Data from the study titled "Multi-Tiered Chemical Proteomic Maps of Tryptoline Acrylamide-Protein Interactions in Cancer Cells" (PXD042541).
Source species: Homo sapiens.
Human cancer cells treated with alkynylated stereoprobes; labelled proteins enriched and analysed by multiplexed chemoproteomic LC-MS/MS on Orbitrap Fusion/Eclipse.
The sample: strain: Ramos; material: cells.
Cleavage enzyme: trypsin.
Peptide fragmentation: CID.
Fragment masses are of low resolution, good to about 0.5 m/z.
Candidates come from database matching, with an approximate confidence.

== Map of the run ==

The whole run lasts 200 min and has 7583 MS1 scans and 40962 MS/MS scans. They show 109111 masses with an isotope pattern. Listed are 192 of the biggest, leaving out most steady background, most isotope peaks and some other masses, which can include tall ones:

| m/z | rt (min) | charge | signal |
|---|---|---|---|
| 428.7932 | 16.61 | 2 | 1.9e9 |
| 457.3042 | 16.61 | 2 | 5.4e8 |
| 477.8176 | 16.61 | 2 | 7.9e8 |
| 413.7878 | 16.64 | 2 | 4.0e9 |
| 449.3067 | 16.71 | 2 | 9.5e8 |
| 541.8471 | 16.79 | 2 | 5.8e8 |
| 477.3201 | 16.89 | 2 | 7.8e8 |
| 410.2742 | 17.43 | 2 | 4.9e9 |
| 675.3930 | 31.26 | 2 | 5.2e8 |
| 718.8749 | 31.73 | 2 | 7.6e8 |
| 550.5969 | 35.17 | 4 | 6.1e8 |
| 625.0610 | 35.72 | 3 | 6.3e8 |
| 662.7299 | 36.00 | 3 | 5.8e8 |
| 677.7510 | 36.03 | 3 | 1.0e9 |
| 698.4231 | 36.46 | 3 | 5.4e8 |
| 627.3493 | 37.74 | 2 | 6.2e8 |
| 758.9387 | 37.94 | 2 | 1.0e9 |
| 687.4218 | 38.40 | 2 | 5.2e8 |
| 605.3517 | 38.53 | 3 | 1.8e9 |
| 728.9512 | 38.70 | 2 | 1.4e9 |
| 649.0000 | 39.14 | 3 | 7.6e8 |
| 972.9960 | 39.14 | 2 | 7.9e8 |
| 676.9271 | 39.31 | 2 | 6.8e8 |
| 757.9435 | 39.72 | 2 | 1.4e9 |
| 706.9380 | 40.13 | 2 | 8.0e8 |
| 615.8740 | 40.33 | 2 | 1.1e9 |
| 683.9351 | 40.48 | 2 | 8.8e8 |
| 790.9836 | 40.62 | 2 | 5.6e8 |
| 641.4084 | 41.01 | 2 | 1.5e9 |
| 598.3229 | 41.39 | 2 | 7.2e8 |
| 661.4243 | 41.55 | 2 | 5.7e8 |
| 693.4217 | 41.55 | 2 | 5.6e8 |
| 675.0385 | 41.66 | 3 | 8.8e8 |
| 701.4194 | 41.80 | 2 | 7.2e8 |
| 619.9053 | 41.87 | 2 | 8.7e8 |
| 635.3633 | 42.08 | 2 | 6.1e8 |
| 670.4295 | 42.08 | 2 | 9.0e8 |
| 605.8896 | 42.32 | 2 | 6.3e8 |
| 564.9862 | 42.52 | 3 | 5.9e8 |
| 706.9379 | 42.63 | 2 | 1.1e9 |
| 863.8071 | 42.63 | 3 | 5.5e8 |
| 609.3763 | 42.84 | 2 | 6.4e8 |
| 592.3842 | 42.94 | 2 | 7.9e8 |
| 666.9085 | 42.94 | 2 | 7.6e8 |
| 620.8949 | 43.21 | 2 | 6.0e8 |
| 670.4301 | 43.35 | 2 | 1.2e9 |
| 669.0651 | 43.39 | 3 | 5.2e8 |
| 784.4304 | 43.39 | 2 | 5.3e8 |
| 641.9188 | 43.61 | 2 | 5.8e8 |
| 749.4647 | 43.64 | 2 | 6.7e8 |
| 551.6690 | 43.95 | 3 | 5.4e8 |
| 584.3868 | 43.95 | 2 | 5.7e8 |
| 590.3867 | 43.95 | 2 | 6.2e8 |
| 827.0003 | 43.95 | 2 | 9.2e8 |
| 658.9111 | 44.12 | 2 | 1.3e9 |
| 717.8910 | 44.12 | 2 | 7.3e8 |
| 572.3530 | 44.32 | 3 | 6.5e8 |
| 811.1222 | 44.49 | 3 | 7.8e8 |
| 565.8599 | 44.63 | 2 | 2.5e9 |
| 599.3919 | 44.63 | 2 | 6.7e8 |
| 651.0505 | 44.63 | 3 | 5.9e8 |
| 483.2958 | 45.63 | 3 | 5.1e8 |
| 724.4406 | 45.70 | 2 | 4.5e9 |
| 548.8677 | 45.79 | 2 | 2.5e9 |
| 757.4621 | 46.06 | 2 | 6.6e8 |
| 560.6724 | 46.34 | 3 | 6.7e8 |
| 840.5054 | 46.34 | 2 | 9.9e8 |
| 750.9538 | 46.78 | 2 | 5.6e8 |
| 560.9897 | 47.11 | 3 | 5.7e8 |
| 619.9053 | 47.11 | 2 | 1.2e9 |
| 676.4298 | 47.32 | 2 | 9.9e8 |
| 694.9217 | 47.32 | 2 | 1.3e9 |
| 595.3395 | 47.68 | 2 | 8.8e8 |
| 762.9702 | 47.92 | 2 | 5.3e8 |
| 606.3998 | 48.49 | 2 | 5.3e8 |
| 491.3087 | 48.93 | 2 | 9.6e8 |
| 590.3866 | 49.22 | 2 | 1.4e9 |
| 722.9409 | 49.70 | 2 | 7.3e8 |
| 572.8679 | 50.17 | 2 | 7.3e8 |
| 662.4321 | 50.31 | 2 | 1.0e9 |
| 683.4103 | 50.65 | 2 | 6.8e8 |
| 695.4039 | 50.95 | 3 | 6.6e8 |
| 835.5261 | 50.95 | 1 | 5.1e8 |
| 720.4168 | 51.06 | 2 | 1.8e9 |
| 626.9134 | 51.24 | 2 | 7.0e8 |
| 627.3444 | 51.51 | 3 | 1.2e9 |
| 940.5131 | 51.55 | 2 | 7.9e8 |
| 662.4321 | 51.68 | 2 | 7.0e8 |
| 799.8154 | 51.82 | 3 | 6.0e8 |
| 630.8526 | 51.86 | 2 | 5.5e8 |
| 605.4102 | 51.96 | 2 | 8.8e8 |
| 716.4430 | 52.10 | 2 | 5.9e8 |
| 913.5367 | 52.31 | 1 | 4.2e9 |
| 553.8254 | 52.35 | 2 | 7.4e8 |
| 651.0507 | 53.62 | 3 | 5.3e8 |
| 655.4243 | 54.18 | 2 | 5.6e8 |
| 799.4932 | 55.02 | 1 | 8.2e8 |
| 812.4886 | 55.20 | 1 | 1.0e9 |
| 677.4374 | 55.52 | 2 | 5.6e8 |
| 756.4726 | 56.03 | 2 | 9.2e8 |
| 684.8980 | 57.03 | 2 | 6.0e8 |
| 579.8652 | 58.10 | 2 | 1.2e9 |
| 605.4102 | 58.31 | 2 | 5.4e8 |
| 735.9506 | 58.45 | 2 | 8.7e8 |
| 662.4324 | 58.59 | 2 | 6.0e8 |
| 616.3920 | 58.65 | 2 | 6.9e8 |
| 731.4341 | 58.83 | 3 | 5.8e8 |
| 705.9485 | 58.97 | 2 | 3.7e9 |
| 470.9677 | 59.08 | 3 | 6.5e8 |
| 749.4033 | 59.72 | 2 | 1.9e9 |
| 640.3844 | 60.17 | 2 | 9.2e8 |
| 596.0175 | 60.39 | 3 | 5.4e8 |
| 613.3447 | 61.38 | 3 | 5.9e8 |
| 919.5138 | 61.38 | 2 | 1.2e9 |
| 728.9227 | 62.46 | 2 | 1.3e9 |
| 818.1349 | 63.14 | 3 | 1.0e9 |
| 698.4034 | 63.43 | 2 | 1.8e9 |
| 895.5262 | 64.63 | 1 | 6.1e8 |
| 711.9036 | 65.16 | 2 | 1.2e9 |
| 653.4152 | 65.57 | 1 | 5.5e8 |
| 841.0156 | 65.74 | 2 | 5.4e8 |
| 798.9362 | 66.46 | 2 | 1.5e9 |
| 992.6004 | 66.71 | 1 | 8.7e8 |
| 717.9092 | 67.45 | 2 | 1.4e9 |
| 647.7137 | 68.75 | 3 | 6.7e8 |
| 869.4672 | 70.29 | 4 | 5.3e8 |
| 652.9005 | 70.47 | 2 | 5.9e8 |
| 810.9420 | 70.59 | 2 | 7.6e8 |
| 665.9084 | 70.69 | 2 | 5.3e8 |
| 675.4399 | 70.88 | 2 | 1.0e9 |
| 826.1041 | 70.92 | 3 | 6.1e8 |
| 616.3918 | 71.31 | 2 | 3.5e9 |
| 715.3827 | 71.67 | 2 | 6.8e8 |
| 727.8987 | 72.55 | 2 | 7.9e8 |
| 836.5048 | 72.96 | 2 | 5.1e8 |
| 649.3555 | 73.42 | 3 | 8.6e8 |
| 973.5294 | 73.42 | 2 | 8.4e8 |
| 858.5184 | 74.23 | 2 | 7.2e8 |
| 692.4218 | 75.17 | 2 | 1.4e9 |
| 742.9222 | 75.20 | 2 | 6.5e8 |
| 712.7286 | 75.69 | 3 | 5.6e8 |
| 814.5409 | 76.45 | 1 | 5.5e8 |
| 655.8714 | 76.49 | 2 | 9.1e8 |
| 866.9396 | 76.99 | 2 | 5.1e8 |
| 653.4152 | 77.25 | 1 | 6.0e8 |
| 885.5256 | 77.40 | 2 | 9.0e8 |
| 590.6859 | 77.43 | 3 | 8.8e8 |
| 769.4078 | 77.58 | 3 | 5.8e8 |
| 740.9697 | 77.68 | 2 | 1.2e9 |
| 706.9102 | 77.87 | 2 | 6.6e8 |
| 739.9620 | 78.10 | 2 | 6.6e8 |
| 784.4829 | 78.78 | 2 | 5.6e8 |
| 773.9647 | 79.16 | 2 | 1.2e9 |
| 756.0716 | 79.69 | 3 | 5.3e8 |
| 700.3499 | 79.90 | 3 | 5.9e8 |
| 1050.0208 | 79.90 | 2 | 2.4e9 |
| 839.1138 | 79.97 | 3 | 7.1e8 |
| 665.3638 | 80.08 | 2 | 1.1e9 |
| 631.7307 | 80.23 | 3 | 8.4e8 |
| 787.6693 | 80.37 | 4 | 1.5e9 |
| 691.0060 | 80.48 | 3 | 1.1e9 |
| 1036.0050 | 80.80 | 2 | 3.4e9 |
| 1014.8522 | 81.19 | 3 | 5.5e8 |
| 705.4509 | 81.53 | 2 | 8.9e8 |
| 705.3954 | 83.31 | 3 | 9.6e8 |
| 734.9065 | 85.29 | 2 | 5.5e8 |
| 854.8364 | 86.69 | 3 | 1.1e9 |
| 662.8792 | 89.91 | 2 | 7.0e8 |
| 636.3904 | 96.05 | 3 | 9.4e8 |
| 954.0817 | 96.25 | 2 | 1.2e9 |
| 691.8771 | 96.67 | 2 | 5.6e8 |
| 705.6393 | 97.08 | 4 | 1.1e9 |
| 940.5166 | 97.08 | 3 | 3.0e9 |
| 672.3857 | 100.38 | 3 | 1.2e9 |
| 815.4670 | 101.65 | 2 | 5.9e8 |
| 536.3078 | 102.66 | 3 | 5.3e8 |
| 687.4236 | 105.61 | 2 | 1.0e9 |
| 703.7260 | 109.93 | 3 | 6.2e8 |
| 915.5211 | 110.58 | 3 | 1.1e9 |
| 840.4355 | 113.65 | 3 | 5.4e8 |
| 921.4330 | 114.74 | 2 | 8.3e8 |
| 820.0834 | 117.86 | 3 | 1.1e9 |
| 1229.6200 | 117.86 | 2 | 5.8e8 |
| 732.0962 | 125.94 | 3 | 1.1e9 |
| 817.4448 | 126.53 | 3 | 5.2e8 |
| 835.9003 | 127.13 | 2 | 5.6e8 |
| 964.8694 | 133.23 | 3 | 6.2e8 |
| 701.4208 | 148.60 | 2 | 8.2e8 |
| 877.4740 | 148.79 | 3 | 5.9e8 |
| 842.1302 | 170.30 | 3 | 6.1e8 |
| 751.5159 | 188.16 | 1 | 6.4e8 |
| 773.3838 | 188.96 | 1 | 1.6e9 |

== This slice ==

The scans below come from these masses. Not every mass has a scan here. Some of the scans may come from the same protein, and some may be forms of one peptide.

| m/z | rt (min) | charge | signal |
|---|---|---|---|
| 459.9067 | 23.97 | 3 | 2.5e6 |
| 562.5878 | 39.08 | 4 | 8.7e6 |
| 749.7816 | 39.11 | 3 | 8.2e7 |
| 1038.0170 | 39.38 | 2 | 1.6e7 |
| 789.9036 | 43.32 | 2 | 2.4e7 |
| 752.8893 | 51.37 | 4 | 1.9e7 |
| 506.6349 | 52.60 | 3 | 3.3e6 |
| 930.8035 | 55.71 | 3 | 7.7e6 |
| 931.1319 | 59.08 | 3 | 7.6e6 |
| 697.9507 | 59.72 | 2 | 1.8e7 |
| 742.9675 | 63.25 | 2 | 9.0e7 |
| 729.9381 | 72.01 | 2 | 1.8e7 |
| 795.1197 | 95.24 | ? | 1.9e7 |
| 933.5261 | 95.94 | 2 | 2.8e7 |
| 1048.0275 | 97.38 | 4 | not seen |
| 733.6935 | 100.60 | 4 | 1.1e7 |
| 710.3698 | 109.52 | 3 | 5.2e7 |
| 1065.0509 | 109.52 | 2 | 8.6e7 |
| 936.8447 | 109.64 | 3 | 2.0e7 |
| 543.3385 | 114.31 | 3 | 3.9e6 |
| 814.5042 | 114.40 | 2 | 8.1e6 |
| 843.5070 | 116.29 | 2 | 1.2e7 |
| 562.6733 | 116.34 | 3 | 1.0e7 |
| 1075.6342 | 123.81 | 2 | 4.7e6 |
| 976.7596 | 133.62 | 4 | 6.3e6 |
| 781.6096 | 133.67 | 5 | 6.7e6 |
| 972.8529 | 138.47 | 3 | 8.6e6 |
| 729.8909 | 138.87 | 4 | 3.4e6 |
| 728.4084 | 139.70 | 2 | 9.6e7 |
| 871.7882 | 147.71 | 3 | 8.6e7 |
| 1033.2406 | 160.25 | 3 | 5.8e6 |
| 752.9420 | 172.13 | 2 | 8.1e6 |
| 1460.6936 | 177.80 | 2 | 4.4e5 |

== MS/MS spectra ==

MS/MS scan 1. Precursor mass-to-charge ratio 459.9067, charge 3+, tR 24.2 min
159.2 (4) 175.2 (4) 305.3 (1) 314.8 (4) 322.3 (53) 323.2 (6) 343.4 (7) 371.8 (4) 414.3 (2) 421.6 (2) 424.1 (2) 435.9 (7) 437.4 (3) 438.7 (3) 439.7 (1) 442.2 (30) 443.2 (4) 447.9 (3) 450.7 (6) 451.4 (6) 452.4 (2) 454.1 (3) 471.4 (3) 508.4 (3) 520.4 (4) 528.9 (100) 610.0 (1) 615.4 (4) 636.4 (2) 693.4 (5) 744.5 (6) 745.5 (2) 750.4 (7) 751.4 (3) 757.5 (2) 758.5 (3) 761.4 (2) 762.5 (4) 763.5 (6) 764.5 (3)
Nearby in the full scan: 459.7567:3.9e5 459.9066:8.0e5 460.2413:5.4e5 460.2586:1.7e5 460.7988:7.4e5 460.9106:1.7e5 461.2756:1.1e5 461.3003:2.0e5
Annotated peaks: 159.2 imm(W) | 175.2 y1 | 322.3 y2 | 343.4 b3^2 | 371.8 b4^2 | 414.3 a1 | 435.9 b5^2 | 437.4 y3 | 442.2 b1 | 443.2 b1 iso1 | 471.4 b6^2 | 508.4 y4 | 528.9 b7^2 | 636.4 y5 | 693.4 y6 | 750.4 y7 | 751.4 y7 iso1
Call: [TMTpro]-HWGGQADFR
Match probability: 0.99

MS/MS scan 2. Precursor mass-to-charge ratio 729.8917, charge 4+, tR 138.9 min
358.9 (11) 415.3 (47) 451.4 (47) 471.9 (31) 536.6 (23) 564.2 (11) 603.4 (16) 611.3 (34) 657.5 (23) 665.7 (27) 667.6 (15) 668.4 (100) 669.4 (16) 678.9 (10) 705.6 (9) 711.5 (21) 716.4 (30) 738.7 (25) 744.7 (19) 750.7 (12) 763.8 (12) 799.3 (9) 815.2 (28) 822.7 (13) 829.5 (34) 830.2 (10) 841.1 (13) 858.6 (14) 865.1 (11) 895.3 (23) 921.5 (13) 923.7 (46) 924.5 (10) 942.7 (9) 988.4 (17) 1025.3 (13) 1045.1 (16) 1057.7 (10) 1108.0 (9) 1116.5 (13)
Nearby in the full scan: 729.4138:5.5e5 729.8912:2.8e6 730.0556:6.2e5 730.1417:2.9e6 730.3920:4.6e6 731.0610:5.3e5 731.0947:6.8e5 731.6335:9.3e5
Annotated peaks: 415.3 b5^2 | 451.4 y1 | 471.9 b6^2 | 603.4 b3 | 611.3 y2 | 665.7 b10^2 | 668.4 y3 | 669.4 y3 iso1 | 716.4 b4 | 815.2 b13-18^2 | 829.5 b5 | 858.6 b14-18^2 | 895.3 y13^2 | 923.7 y14^2 | 942.7 b6 | 988.4 y15^2 | 1025.3 b16^2
Call: [TMTpro]-AINILLEGNSDTTSWETVGC[Carbamidomethyl]K[TMTpro]
Match probability: 0.90

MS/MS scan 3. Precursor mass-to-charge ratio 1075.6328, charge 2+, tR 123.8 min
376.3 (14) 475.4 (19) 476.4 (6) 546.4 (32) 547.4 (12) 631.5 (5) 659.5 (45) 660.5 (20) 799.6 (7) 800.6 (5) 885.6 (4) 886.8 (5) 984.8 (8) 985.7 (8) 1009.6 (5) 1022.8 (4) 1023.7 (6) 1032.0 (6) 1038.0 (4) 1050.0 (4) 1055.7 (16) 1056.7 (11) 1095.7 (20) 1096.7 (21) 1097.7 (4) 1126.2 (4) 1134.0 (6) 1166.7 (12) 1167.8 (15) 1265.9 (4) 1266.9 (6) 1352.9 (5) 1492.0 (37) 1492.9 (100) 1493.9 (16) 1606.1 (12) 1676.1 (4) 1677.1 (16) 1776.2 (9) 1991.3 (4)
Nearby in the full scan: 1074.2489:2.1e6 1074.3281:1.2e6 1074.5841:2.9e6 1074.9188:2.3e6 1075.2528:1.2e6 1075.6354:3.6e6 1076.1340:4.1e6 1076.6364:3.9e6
Annotated peaks: 376.3 b1 | 475.4 b2 | 476.4 b2 iso1 | 546.4 b3 | 547.4 b3 iso1 | 631.5 a4 | 659.5 b4 | 660.5 b4 iso1 | 799.6 y7 | 885.6 b6 | 984.8 b7 | 1055.7 b8 | 1056.7 b8 iso1 | 1095.7 y10 | 1166.7 y11 | 1265.9 y12 | 1492.0 y14 | 1676.1 y16
Call: [TMTpro]-AVALPEVAPAQPLTEALR
Match probability: 0.90

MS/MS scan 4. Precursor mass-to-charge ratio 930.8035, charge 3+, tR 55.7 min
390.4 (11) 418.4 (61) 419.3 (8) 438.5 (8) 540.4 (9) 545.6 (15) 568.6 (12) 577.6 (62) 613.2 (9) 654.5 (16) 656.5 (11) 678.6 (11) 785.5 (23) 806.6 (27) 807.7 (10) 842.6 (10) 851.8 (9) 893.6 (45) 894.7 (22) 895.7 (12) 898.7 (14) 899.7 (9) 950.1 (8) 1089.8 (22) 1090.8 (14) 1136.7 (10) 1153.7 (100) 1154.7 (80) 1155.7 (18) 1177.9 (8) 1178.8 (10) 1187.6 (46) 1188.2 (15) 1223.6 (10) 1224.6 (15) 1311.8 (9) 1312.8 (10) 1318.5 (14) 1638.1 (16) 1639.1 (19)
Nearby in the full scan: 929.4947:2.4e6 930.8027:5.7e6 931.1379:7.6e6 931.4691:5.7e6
Annotated peaks: 390.4 a1 | 418.4 b1 | 419.3 b1 iso1 | 540.4 y6 | 545.6 b7^2 | 577.6 y12^2 | 613.2 y13^2 | 654.5 y7 | 656.5 y14^2 | 678.6 b3 | 785.5 y8 | 806.6 b4 | 807.7 b4 iso1 | 842.6 y18-18^2 | 851.8 y18^2 | 893.6 b5 | 894.7 b5 iso1 | 898.7 y9 | 899.7 y9 iso1 | 1089.8 b7 | 1090.8 b7 iso1 | 1136.7 y12-17 | 1153.7 y12 | 1224.6 y13 | 1311.8 y14 | 1638.1 b13 | 1639.1 b13 iso1
Call: [TMTpro]-IPYQSPVSSSESAPGTIMNGHGGGR
Match probability: 0.99

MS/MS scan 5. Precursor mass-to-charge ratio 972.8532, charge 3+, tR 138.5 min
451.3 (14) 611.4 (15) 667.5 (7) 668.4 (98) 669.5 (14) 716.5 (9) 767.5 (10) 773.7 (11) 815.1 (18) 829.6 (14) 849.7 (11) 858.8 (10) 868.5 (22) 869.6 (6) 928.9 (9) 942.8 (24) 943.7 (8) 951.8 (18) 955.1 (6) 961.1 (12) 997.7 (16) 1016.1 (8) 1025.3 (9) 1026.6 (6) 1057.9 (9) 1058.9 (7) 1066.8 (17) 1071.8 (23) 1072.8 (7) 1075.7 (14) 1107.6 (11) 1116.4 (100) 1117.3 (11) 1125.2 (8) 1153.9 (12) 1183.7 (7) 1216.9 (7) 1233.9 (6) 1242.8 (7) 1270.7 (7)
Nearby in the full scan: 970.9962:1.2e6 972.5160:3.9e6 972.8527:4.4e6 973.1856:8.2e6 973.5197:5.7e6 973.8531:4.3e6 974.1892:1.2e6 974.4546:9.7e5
Same neutral mass as scan 2, in a different charge state and at about the same time. The peaks in common include scan 2's b4, b5, b6, b16^2, y1, y2 and y3.
Annotated peaks: 451.3 y1 | 611.4 y2 | 668.4 y3 | 669.5 y3 iso1 | 716.5 b4 | 767.5 y4 | 773.7 b12^2 | 815.1 b13-18^2 | 829.6 b5 | 858.8 b14-18^2 | 868.5 y5 | 869.6 y5 iso1 | 942.8 b6 | 943.7 b6 iso1 | 951.8 b15-18^2 | 997.7 y6 | 1016.1 b16-18^2 | 1025.3 b16^2 | 1066.8 b17-18^2 | 1071.8 b7 | 1072.8 b7 iso1 | 1075.7 b17^2 | 1116.4 b18-18^2 | 1125.2 b18^2 | 1153.9 b19^2 | 1183.7 y7 | 1233.9 b20^2 | 1242.8 b9 | 1270.7 y8
Call: [TMTpro]-AINILLEGNSDTTSWETVGC[Carbamidomethyl]K[TMTpro]
Match probability: 0.99

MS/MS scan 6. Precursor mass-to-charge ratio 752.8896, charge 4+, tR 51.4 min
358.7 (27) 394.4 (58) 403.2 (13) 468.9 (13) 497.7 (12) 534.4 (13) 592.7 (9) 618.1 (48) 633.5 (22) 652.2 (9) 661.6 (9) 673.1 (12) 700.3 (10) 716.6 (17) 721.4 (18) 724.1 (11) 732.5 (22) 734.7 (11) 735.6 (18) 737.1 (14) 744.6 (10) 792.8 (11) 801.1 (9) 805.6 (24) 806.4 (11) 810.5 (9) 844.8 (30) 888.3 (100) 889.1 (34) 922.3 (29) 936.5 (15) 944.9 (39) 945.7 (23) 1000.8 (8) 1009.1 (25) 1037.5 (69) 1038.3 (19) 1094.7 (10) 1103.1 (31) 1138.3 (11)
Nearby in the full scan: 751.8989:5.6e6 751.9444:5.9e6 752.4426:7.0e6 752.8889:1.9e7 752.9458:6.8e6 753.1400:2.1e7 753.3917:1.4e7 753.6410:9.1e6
Annotated peaks: 534.4 b3 | 592.7 y17^3 | 618.1 b10^2 | 633.5 b4 | 673.1 y19^3 | 716.6 b5-18 | 734.7 b5 | 735.6 y21^3 | 737.1 y14^2 | 801.1 y15^2 | 805.6 b6 | 806.4 b6 iso1 | 844.8 y16^2 | 888.3 y17^2 | 936.5 b7 | 944.9 y18^2 | 1037.5 y20^2 | 1094.7 y10 | 1138.3 y22^2
Call: [TMTpro]-ASAVTAMGQLSSQGLHAPTSPEHAEAR
Match probability: 0.99

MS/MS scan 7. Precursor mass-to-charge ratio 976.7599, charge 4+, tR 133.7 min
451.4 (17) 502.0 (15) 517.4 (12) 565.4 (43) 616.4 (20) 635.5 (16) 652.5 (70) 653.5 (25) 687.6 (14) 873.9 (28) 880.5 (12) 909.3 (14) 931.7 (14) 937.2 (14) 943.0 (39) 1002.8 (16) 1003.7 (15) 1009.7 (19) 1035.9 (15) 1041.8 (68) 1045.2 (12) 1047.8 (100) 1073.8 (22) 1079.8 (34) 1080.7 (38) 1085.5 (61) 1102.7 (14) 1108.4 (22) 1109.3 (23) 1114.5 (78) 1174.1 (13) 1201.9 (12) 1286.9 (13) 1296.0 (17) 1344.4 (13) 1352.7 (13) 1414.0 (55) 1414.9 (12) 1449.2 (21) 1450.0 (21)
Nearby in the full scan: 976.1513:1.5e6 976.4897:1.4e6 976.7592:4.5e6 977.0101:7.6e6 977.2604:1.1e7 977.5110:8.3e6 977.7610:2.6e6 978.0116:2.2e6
Annotated peaks: 451.4 y1 | 502.0 b6^2 | 517.4 b2 | 565.4 y2 | 616.4 b3 | 635.5 y3-17 | 652.5 y3 | 653.5 y3 iso1 | 880.5 y5 | 909.3 y14^2 | 931.7 b5 | 1002.8 b6 | 1073.8 b7 | 1079.8 y7 | 1080.7 y17^2 | 1109.3 y18^2 | 1114.5 b19-18^2 | 1174.1 y19^2 | 1201.9 b8 | 1449.2 b25^2
Call: [TMTpro]-LVVWEAAQNGADEGTELASNTHNIAQDLSNK[TMTpro]
Match probability: 0.99

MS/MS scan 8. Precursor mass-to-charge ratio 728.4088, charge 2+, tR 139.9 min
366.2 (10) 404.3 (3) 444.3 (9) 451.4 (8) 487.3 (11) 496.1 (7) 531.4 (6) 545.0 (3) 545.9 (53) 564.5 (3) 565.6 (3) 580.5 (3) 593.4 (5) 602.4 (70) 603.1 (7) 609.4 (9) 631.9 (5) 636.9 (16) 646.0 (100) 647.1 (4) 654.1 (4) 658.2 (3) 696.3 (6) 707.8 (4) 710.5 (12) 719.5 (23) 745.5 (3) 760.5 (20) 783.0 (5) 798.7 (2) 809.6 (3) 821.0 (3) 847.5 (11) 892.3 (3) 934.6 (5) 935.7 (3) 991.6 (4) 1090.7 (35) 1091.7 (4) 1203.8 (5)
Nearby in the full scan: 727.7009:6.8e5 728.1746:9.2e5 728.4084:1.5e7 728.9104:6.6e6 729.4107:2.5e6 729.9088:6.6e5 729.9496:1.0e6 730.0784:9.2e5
Annotated peaks: 366.2 y3 | 404.3 b1 | 609.4 y6 | 696.3 y7 | 719.5 parent-18^2 | 760.5 b4 | 809.6 y8 | 847.5 b5 | 934.6 b6 | 935.7 b6 iso1 | 991.6 b7 | 1090.7 b8 | 1091.7 b8 iso1 | 1203.8 b9
Call: [TMTpro]-VQDLSSGVLSF
Match probability: 0.99

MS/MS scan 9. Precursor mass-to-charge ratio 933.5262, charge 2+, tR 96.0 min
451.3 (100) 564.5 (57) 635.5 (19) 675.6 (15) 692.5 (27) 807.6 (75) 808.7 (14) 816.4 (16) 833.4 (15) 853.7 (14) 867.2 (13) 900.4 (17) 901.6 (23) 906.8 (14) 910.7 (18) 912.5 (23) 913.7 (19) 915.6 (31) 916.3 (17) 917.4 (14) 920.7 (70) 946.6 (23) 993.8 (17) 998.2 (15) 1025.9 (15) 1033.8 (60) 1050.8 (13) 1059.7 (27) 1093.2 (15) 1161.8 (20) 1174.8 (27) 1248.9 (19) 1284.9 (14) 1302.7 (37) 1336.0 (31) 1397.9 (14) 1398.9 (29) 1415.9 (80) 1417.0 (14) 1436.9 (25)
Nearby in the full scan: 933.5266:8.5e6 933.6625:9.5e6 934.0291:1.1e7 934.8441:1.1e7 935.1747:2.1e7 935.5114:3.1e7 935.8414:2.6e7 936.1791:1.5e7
Annotated peaks: 451.3 y1 | 564.5 y2 | 675.6 y3-17 | 692.5 y3 | 807.6 y4 | 808.7 y4 iso1 | 833.4 b8 | 920.7 y5 | 946.6 b9 | 1033.8 y6 | 1059.7 b10 | 1161.8 y7 | 1174.8 b11 | 1248.9 y8 | 1302.7 b12 | 1336.0 y9 | 1397.9 b13-18 | 1398.9 b13-17 | 1415.9 b13 | 1417.0 b13 iso1 | 1436.9 y10
Call: MANITSSQILDQLK[TMTpro]
Match probability: 0.99

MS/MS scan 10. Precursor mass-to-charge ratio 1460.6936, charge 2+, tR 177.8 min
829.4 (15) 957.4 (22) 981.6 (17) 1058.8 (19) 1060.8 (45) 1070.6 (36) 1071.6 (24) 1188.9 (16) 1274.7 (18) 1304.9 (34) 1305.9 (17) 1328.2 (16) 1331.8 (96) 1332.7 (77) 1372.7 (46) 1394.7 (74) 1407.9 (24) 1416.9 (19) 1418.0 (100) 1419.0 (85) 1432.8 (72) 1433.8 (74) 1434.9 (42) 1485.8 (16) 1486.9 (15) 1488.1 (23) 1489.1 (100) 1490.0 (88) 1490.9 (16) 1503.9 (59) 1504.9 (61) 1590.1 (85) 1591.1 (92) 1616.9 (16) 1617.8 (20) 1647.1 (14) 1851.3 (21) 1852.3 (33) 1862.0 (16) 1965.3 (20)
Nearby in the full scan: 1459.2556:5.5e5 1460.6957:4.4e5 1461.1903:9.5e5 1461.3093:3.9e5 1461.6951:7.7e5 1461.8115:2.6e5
Annotated peaks: 829.4 y7 | 957.4 y8 | 1058.8 b7 | 1070.6 y9 | 1071.6 y9 iso1 | 1274.7 y11 | 1304.9 b9 | 1305.9 b9 iso1 | 1331.8 y12 | 1332.7 y12 iso1 | 1418.0 b10 | 1419.0 b10 iso1 | 1432.8 y13 | 1433.8 y13 iso1 | 1485.8 y14-18 | 1486.9 y14-18 iso1 | 1489.1 b11 | 1490.0 b11 iso1 | 1503.9 y14 | 1504.9 y14 iso1 | 1590.1 b12 | 1591.1 b12 iso1 | 1616.9 y15 | 1647.1 b13 | 1851.3 b15
Call: [TMTpro]-SPQSLLQDMLATGGFLQGDEADC[Carbamidomethyl]Y
Match probability: 0.90

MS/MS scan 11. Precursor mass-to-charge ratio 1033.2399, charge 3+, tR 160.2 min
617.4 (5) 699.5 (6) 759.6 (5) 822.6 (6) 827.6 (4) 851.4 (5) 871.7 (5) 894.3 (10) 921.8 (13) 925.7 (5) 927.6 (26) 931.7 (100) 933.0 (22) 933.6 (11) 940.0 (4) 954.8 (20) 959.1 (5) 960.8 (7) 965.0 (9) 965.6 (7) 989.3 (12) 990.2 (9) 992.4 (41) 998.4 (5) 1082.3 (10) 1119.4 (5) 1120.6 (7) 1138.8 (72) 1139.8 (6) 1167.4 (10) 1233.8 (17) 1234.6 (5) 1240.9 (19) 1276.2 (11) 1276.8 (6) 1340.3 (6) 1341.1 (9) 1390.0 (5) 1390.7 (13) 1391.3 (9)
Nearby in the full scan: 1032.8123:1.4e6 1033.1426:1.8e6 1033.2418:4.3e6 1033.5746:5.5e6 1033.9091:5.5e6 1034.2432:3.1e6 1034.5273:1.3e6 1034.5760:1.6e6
Annotated peaks: 822.6 y8 | 1082.3 b16^2 | 1119.4 y19^2 | 1120.6 b9 | 1138.8 b17^2 | 1167.4 b18^2 | 1233.8 b10 | 1234.6 b10 iso1 | 1240.9 b19^2 | 1276.2 b20^2 | 1340.3 b21^2 | 1341.1 y24^2
Call: [TMTpro]-LASGVEGSDIPDDGK[TMTpro]LIGFAQLSIS
Match probability: 0.90

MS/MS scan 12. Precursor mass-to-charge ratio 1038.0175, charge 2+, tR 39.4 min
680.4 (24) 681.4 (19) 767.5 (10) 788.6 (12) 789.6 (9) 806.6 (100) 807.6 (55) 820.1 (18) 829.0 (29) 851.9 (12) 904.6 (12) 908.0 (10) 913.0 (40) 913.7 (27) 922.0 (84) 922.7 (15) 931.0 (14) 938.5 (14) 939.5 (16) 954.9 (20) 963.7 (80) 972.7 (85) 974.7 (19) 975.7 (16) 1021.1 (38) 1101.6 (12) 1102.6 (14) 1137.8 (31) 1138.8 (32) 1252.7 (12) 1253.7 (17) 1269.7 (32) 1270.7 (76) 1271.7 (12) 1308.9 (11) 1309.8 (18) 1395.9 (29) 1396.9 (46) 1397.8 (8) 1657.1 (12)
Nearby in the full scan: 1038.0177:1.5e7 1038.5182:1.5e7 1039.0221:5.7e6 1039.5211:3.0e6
Annotated peaks: 680.4 y5 | 767.5 y6 | 788.6 b5-18 | 806.6 b5 | 807.6 b5 iso1 | 851.9 y12^2 | 938.5 y8 | 974.7 b7 | 1101.6 y9 | 1137.8 b8 | 1252.7 y11-17 | 1269.7 y11 | 1308.9 b10 | 1395.9 b11
Call: SQASK[TMTpro]PAYGNSPYWTN
Match probability: 0.75

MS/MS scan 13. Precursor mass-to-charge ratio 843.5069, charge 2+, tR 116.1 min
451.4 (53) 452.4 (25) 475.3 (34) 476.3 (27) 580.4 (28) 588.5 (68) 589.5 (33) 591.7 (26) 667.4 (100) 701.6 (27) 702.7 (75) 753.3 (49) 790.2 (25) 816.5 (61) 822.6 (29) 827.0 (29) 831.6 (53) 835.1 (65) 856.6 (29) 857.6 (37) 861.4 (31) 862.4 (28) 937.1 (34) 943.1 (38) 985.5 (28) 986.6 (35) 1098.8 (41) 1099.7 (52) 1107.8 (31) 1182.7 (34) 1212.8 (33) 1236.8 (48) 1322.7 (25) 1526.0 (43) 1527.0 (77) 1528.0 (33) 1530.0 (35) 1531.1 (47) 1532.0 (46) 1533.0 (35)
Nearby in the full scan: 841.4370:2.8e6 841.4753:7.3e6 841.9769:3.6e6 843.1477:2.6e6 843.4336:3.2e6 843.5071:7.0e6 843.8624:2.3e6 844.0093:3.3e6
Annotated peaks: 451.4 y1 | 475.3 b2 | 580.4 y2 | 588.5 b3 | 589.5 b3 iso1 | 701.6 b4 | 856.6 y4 | 985.5 y5 | 1098.8 y6
Call: [TMTpro]-GLILEFEEK[TMTpro]
Match probability: 0.99

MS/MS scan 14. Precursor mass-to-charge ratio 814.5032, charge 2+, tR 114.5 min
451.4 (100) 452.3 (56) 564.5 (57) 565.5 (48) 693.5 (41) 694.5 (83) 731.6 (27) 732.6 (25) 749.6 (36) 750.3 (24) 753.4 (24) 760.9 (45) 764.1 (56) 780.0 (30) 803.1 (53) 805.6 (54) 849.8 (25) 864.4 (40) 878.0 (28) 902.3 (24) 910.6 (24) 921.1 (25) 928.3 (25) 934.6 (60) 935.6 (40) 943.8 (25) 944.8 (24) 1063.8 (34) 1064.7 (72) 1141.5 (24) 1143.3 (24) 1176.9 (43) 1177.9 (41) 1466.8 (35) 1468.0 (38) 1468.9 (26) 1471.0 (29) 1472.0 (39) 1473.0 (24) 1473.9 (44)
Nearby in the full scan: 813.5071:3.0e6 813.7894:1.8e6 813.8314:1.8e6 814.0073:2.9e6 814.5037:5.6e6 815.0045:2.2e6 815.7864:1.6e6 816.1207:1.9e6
Annotated peaks: 451.4 y1 | 564.5 y2 | 693.5 y3 | 694.5 b3 | 805.6 parent-18^2 | 934.6 y6 | 1063.8 y7 | 1064.7 b7 | 1176.9 y8
Call: [TMTpro]-FIELGAEIK[TMTpro]
Match probability: 0.98

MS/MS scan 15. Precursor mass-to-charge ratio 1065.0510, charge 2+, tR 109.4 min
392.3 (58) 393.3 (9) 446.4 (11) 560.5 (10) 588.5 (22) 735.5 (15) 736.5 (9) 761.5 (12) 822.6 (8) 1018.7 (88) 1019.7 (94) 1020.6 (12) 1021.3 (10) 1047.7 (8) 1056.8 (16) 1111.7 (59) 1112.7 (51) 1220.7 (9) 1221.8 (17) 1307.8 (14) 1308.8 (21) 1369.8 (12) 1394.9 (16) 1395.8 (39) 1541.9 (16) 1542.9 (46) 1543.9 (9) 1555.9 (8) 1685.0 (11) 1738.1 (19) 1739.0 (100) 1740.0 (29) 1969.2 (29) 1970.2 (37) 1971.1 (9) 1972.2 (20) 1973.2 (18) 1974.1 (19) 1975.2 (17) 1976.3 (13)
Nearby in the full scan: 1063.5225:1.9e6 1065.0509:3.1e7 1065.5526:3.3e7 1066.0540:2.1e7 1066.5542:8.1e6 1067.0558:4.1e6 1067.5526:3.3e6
Annotated peaks: 392.3 b1 | 393.3 b1 iso1 | 446.4 y4 | 560.5 a3 | 588.5 b3 | 735.5 b4 | 736.5 b4 iso1 | 761.5 y6 | 822.6 b5 | 1018.7 y9 | 1111.7 b8 | 1112.7 b8 iso1 | 1220.7 y11 | 1307.8 y12 | 1394.9 y13 | 1541.9 y14 | 1738.1 y16
Call: [TMTpro]-SPVFSSSDGSLWETVAR
Match probability: 0.99

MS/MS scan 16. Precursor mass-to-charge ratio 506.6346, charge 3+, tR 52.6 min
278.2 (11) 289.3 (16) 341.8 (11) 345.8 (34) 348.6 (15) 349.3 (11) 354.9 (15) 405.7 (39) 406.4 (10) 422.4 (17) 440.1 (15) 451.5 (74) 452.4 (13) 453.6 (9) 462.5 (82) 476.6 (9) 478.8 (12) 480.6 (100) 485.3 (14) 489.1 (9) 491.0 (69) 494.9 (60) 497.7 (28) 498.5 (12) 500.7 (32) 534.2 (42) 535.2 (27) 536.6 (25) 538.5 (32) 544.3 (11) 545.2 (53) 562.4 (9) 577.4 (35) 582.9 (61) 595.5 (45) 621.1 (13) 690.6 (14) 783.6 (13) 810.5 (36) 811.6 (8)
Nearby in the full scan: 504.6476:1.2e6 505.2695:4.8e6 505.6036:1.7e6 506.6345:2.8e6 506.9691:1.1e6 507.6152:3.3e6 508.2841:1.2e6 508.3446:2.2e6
Annotated peaks: 354.9 y4^2 | 405.7 b4^2 | 406.4 b1 | 451.5 y1 | 452.4 y1 iso1 | 462.5 b5^2 | 491.0 b6^2 | 500.7 parent-18^3 | 534.2 b7^2 | 538.5 y2 | 595.5 y3 | 690.6 y4-18 | 810.5 b4 | 811.6 b4 iso1
Call: [TMTpro]-TEFQLGSK[TMTpro]
Match probability: 0.99

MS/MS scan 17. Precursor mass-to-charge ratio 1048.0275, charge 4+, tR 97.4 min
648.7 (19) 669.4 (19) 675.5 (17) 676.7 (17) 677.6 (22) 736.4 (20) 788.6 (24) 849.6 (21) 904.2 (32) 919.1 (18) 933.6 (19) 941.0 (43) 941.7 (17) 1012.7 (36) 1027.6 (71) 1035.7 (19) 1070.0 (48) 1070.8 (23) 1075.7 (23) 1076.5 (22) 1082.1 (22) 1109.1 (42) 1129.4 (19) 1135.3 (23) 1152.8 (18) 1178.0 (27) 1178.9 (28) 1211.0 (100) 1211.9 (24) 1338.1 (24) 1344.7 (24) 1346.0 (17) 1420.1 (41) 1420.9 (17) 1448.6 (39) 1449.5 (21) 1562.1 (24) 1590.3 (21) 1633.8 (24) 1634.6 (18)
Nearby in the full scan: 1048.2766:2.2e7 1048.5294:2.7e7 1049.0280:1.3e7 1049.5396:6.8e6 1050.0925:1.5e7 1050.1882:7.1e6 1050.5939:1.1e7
Annotated peaks: 648.7 b9^2 | 675.5 b3 | 736.4 y8 | 788.6 b4 | 849.6 y9 | 1012.7 b6 | 1035.7 y11 | 1070.0 y21^2 | 1178.0 y23^2
Call: [TMTpro]-AWLLHSGPEGPGTLDTDDRSEQEGSTLSVISATSSAGR
Match probability: 0.90

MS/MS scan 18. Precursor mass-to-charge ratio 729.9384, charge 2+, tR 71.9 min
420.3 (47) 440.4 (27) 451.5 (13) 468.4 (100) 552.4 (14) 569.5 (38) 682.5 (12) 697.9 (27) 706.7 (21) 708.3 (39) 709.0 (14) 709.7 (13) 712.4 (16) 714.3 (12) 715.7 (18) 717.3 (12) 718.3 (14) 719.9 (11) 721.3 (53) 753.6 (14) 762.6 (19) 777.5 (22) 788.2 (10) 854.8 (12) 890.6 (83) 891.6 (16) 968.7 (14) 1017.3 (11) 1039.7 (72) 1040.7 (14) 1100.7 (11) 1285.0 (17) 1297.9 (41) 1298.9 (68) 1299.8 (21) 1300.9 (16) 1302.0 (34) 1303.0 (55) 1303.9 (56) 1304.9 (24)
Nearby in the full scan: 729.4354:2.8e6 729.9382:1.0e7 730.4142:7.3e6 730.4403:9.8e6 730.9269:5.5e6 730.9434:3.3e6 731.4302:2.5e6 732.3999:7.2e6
Annotated peaks: 420.3 b1 | 552.4 y5-17 | 569.5 y5 | 682.5 y6 | 721.3 parent-18^2 | 753.6 y7 | 777.5 b5 | 890.6 b6 | 891.6 b6 iso1 | 968.7 y9 | 1039.7 y10 | 1040.7 y10 iso1 | 1100.7 b8 | 1285.0 b10
Call: [TMTpro]-DANTALPLALR
Match probability: 0.99

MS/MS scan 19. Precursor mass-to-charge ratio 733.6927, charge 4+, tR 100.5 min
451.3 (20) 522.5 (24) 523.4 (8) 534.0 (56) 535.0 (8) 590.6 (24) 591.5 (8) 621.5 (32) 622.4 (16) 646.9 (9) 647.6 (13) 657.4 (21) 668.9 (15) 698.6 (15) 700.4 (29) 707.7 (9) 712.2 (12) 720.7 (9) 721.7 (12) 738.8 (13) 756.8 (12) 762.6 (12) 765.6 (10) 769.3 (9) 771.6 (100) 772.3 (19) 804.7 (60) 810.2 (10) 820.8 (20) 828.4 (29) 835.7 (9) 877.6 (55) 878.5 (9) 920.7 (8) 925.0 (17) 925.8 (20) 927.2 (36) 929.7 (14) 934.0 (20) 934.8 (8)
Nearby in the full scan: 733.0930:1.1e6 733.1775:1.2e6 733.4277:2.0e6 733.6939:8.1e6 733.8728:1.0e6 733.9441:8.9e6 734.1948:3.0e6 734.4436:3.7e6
Annotated peaks: 451.3 y1 | 522.5 y2 | 523.4 y2 iso1 | 534.0 b7^2 | 590.6 b8^2 | 621.5 y3 | 622.4 y3 iso1 | 646.9 b9^2 | 720.7 y4 | 769.3 b11^2 | 771.6 b15^3 | 820.8 y9^2 | 929.7 b6 | 934.0 y11^2
Call: [TMTpro]-LPVESVHILEDK[TMTpro]ENVVAK[TMTpro]
Match probability: 0.99

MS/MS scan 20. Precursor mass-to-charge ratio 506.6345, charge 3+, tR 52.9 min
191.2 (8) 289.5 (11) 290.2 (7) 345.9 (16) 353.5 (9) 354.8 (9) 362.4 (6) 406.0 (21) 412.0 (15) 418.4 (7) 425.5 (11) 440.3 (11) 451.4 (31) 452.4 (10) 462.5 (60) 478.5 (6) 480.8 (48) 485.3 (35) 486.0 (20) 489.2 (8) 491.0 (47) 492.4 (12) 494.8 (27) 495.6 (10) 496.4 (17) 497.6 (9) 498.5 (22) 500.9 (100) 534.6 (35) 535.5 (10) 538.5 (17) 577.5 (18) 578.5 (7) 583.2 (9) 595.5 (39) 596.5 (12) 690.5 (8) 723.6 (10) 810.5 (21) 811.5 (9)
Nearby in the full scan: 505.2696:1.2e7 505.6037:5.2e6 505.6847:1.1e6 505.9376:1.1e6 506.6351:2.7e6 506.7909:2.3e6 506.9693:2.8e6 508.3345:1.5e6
The same precursor as scan 16 and at about the same time. Recurring here: that scan's b4^2, b5^2, b6^2, b7^2, y1, y2, y3 and y4^2.
Annotated peaks: 345.9 y4-18^2 | 354.8 y4^2 | 406.0 b4^2 | 451.4 y1 | 452.4 y1 iso1 | 462.5 b5^2 | 491.0 b6^2 | 492.4 y6^2 | 500.9 parent-18^3 | 534.6 b7^2 | 538.5 y2 | 577.5 y3-18 | 595.5 y3 | 596.5 y3 iso1 | 690.5 y4-18 | 810.5 b4 | 811.5 b4 iso1
Call: [TMTpro]-TEFQLGSK[TMTpro]
Match probability: 0.99

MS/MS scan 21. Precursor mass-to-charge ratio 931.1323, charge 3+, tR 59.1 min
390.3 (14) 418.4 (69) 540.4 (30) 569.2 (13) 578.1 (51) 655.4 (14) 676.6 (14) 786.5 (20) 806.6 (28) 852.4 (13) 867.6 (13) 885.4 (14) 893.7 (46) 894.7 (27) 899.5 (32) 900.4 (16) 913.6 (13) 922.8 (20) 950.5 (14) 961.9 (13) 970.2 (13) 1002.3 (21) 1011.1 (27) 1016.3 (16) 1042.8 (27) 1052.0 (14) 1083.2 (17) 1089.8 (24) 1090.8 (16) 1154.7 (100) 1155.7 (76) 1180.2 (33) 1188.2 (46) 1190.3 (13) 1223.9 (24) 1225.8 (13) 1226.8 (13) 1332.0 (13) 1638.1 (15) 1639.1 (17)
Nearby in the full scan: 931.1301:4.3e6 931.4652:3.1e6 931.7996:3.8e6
Against scan 4, this peptide measures about 0.99 Da heavier. Recurring here: that scan's b1, b4, b5, b7, b13, y6 and y12^2.
Annotated peaks: 390.3 a1 | 418.4 b1 | 540.4 y6 | 578.1 y12^2 | 655.4 y7 | 786.5 y8 | 806.6 b4 | 893.7 b5 | 894.7 b5 iso1 | 899.5 y9 | 900.4 y9 iso1 | 1089.8 b7 | 1090.8 b7 iso1 | 1154.7 y12 | 1155.7 y12 iso1 | 1223.9 b21^2 | 1225.8 y13 | 1226.8 y13 iso1 | 1638.1 b13 | 1639.1 b13 iso1
Call: [TMTpro]-IPYQSPVSSSESAPGTIMN[Deamidated]GHGGGR
Match probability: 0.90

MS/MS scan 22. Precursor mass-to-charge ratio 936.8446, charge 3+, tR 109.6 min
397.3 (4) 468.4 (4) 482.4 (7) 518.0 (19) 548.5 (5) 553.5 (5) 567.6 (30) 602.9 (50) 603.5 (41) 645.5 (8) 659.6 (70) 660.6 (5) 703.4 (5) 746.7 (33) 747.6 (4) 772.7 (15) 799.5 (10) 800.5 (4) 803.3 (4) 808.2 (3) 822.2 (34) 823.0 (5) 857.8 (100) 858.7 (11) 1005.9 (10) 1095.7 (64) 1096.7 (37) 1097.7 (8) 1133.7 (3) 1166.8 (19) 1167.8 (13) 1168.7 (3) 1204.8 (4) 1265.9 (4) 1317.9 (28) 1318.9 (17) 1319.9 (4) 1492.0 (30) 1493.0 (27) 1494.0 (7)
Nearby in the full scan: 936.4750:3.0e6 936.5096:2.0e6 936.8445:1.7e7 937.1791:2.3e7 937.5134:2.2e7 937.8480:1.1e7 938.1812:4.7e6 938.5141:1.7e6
Against scan 3, this peptide measures about 658.26 Da heavier. The peaks in common include scan 3's y7, y10, y11, y12 and y14. Moved by the same mass: scan 3's b3 to 1204.8 (b8 here).
Annotated peaks: 482.4 b5^2 | 518.0 b6^2 | 548.5 y10^2 | 567.6 b7^2 | 602.9 b8^2 | 659.6 b9^2 | 703.4 b3 | 746.7 y14^2 | 772.7 b11^2 | 799.5 y7 | 803.3 y15^2 | 822.2 b12^2 | 857.8 b13^2 | 1005.9 b16^2 | 1095.7 y10 | 1096.7 y10 iso1 | 1166.8 y11 | 1167.8 y11 iso1 | 1204.8 b8 | 1265.9 y12 | 1317.9 b22^2 or b9 | 1492.0 y14 | 1493.0 y14 iso1
Call: [TMTpro]-THC[Carbamidomethyl]PYAVALPEVAPAQPLTEALR
Match probability: 0.99

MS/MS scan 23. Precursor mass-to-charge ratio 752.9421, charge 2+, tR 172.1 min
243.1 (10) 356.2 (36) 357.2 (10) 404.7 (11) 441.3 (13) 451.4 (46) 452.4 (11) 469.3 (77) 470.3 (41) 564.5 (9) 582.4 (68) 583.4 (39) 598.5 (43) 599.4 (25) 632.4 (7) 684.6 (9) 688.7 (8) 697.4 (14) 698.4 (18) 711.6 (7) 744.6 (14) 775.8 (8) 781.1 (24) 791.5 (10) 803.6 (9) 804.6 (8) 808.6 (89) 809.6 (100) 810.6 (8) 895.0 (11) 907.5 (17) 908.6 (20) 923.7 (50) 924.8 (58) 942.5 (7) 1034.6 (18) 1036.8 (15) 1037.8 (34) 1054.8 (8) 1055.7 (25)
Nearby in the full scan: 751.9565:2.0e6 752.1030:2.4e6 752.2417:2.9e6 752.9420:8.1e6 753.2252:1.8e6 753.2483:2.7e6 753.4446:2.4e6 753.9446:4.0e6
Annotated peaks: 451.4 y1 | 598.5 y2 | 697.4 y3 | 791.5 b4-17 | 808.6 b4 | 907.5 b5 | 1036.8 b6-18 or y6-17 | 1054.8 b6
Call: [TMTpro]-M[Oxidation]DQLVFK[TMTpro]
Match probability: 0.50
Close rivals: [TMTpro]-M[Oxidation]QDLVFK[TMTpro], probability 0.40
The fragments do not clearly separate these candidates.

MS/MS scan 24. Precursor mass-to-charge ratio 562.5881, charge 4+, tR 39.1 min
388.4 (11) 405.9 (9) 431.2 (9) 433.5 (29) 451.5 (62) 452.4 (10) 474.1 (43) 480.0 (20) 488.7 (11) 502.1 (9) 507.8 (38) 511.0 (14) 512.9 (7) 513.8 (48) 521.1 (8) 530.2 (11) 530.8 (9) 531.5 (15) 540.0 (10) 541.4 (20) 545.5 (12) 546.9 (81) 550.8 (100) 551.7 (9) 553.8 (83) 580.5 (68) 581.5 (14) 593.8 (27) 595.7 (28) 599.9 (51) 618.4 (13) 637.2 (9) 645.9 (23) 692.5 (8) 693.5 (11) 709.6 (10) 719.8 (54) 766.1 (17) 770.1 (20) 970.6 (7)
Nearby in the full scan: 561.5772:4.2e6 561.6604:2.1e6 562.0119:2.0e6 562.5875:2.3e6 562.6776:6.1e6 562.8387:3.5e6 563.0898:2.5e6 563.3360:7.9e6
Annotated peaks: 405.9 y4^2 | 451.5 y1 | 452.4 y1 iso1 | 521.1 y6-18^2 | 530.2 y6^2 | 531.5 b4^2 | 580.5 y2 | 581.5 y2 iso1 | 593.8 y7^2 | 595.7 b5^2 | 637.2 b6-18^2 | 645.9 b6^2 | 709.6 y3 | 719.8 b7^2 | 770.1 b8^2
Call: [TMTpro]-QK[TMTpro]PVQTFTEEK[TMTpro]
Match probability: 0.99

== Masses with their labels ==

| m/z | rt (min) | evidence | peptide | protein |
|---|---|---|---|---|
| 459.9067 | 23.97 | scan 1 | [TMTpro]-HWGGQADFR | BRAT1 |
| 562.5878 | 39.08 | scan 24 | [TMTpro]-QK[TMTpro]PVQTFTEEK[TMTpro] | TMOD3 |
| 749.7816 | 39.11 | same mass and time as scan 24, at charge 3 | [TMTpro]-QK[TMTpro]PVQTFTEEK[TMTpro] | TMOD3 |
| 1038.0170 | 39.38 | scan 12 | SQASK[TMTpro]PAYGNSPYWTN (uncertain) | UBAP2, if the peptide is right |
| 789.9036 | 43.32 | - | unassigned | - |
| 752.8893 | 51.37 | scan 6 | [TMTpro]-ASAVTAMGQLSSQGLHAPTSPEHAEAR | BRAT1 |
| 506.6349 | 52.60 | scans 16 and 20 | [TMTpro]-TEFQLGSK[TMTpro] | BUB1 |
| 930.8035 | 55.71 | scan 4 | [TMTpro]-IPYQSPVSSSESAPGTIMNGHGGGR | UBAP2 |
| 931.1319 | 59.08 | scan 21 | [TMTpro]-IPYQSPVSSSESAPGTIMN[Deamidated]GHGGGR | UBAP2 |
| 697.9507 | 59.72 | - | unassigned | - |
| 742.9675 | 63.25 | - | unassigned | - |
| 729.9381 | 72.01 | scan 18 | [TMTpro]-DANTALPLALR | AP5Z1 |
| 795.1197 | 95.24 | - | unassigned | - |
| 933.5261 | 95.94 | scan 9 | MANITSSQILDQLK[TMTpro] | UBAP2 |
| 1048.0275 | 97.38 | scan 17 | [TMTpro]-AWLLHSGPEGPGTLDTDDRSEQEGSTLSVISATSSAGR | AP5Z1 |
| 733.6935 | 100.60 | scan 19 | [TMTpro]-LPVESVHILEDK[TMTpro]ENVVAK[TMTpro] | BUB1 |
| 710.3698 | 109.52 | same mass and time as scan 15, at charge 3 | [TMTpro]-SPVFSSSDGSLWETVAR | BRAT1 |
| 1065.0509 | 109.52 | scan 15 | [TMTpro]-SPVFSSSDGSLWETVAR | BRAT1 |
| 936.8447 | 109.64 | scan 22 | [TMTpro]-THC[Carbamidomethyl]PYAVALPEVAPAQPLTEALR | BRAT1 |
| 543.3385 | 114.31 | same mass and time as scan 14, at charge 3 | [TMTpro]-FIELGAEIK[TMTpro] | ELL3 |
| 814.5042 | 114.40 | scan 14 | [TMTpro]-FIELGAEIK[TMTpro] | ELL3 |
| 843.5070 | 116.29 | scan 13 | [TMTpro]-GLILEFEEK[TMTpro] | ELL3 |
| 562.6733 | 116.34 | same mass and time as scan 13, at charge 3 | [TMTpro]-GLILEFEEK[TMTpro] | ELL3 |
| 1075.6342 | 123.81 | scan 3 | [TMTpro]-AVALPEVAPAQPLTEALR | BRAT1 |
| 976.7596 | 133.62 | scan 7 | [TMTpro]-LVVWEAAQNGADEGTELASNTHNIAQDLSNK[TMTpro] | UBAP2 |
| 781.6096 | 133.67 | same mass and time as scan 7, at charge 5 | [TMTpro]-LVVWEAAQNGADEGTELASNTHNIAQDLSNK[TMTpro] | UBAP2 |
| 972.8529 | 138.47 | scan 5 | [TMTpro]-AINILLEGNSDTTSWETVGC[Carbamidomethyl]K[TMTpro] | UBAP2 |
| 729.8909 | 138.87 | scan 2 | [TMTpro]-AINILLEGNSDTTSWETVGC[Carbamidomethyl]K[TMTpro] | UBAP2 |
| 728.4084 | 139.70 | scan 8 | [TMTpro]-VQDLSSGVLSF | BRAT1 |
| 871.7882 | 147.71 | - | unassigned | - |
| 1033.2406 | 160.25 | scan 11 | [TMTpro]-LASGVEGSDIPDDGK[TMTpro]LIGFAQLSIS | OXSR1 |
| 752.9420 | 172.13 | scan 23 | [TMTpro]-M[Oxidation]DQLVFK[TMTpro] (only a guess) | - |
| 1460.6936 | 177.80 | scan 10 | [TMTpro]-SPQSLLQDMLATGGFLQGDEADC[Carbamidomethyl]Y | BRAT1 |

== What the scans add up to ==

- Scans 1, 3, 6, 8, 10, 15 and 22: 7 peptides of Integrator complex assembly factor BRAT1 (BRAT1, Q6PJG6). These scans cover residues 65-75, 269-285, 530-538, 563-589, 671-693 and 798-821 of its 821 residues.
- Scans 2, 4, 5, 7, 9 and 21: 4 peptides of Ubiquitin-associated protein 2 (UBAP2, Q5T6F2). These scans cover residues 85-105, 212-242, 368-381 and 626-650 of its 1119 residues. Scan 12 may belong here too.
- Scans 13 and 14: 2 peptides of RNA polymerase II elongation factor ELL3 (ELL3, Q9HB65). These scans cover residues 328-336 and 385-393 of its 397 residues.
- Scans 16, 19 and 20: 2 peptides of Mitotic checkpoint serine/threonine-protein kinase BUB1 (BUB1, O43683). These scans cover residues 614-631 and 778-785 of its 1085 residues.
- Scans 17 and 18: 2 peptides of AP-5 complex subunit zeta-1 (AP5Z1, O43299). These scans cover residues 248-285 and 782-792 of its 807 residues.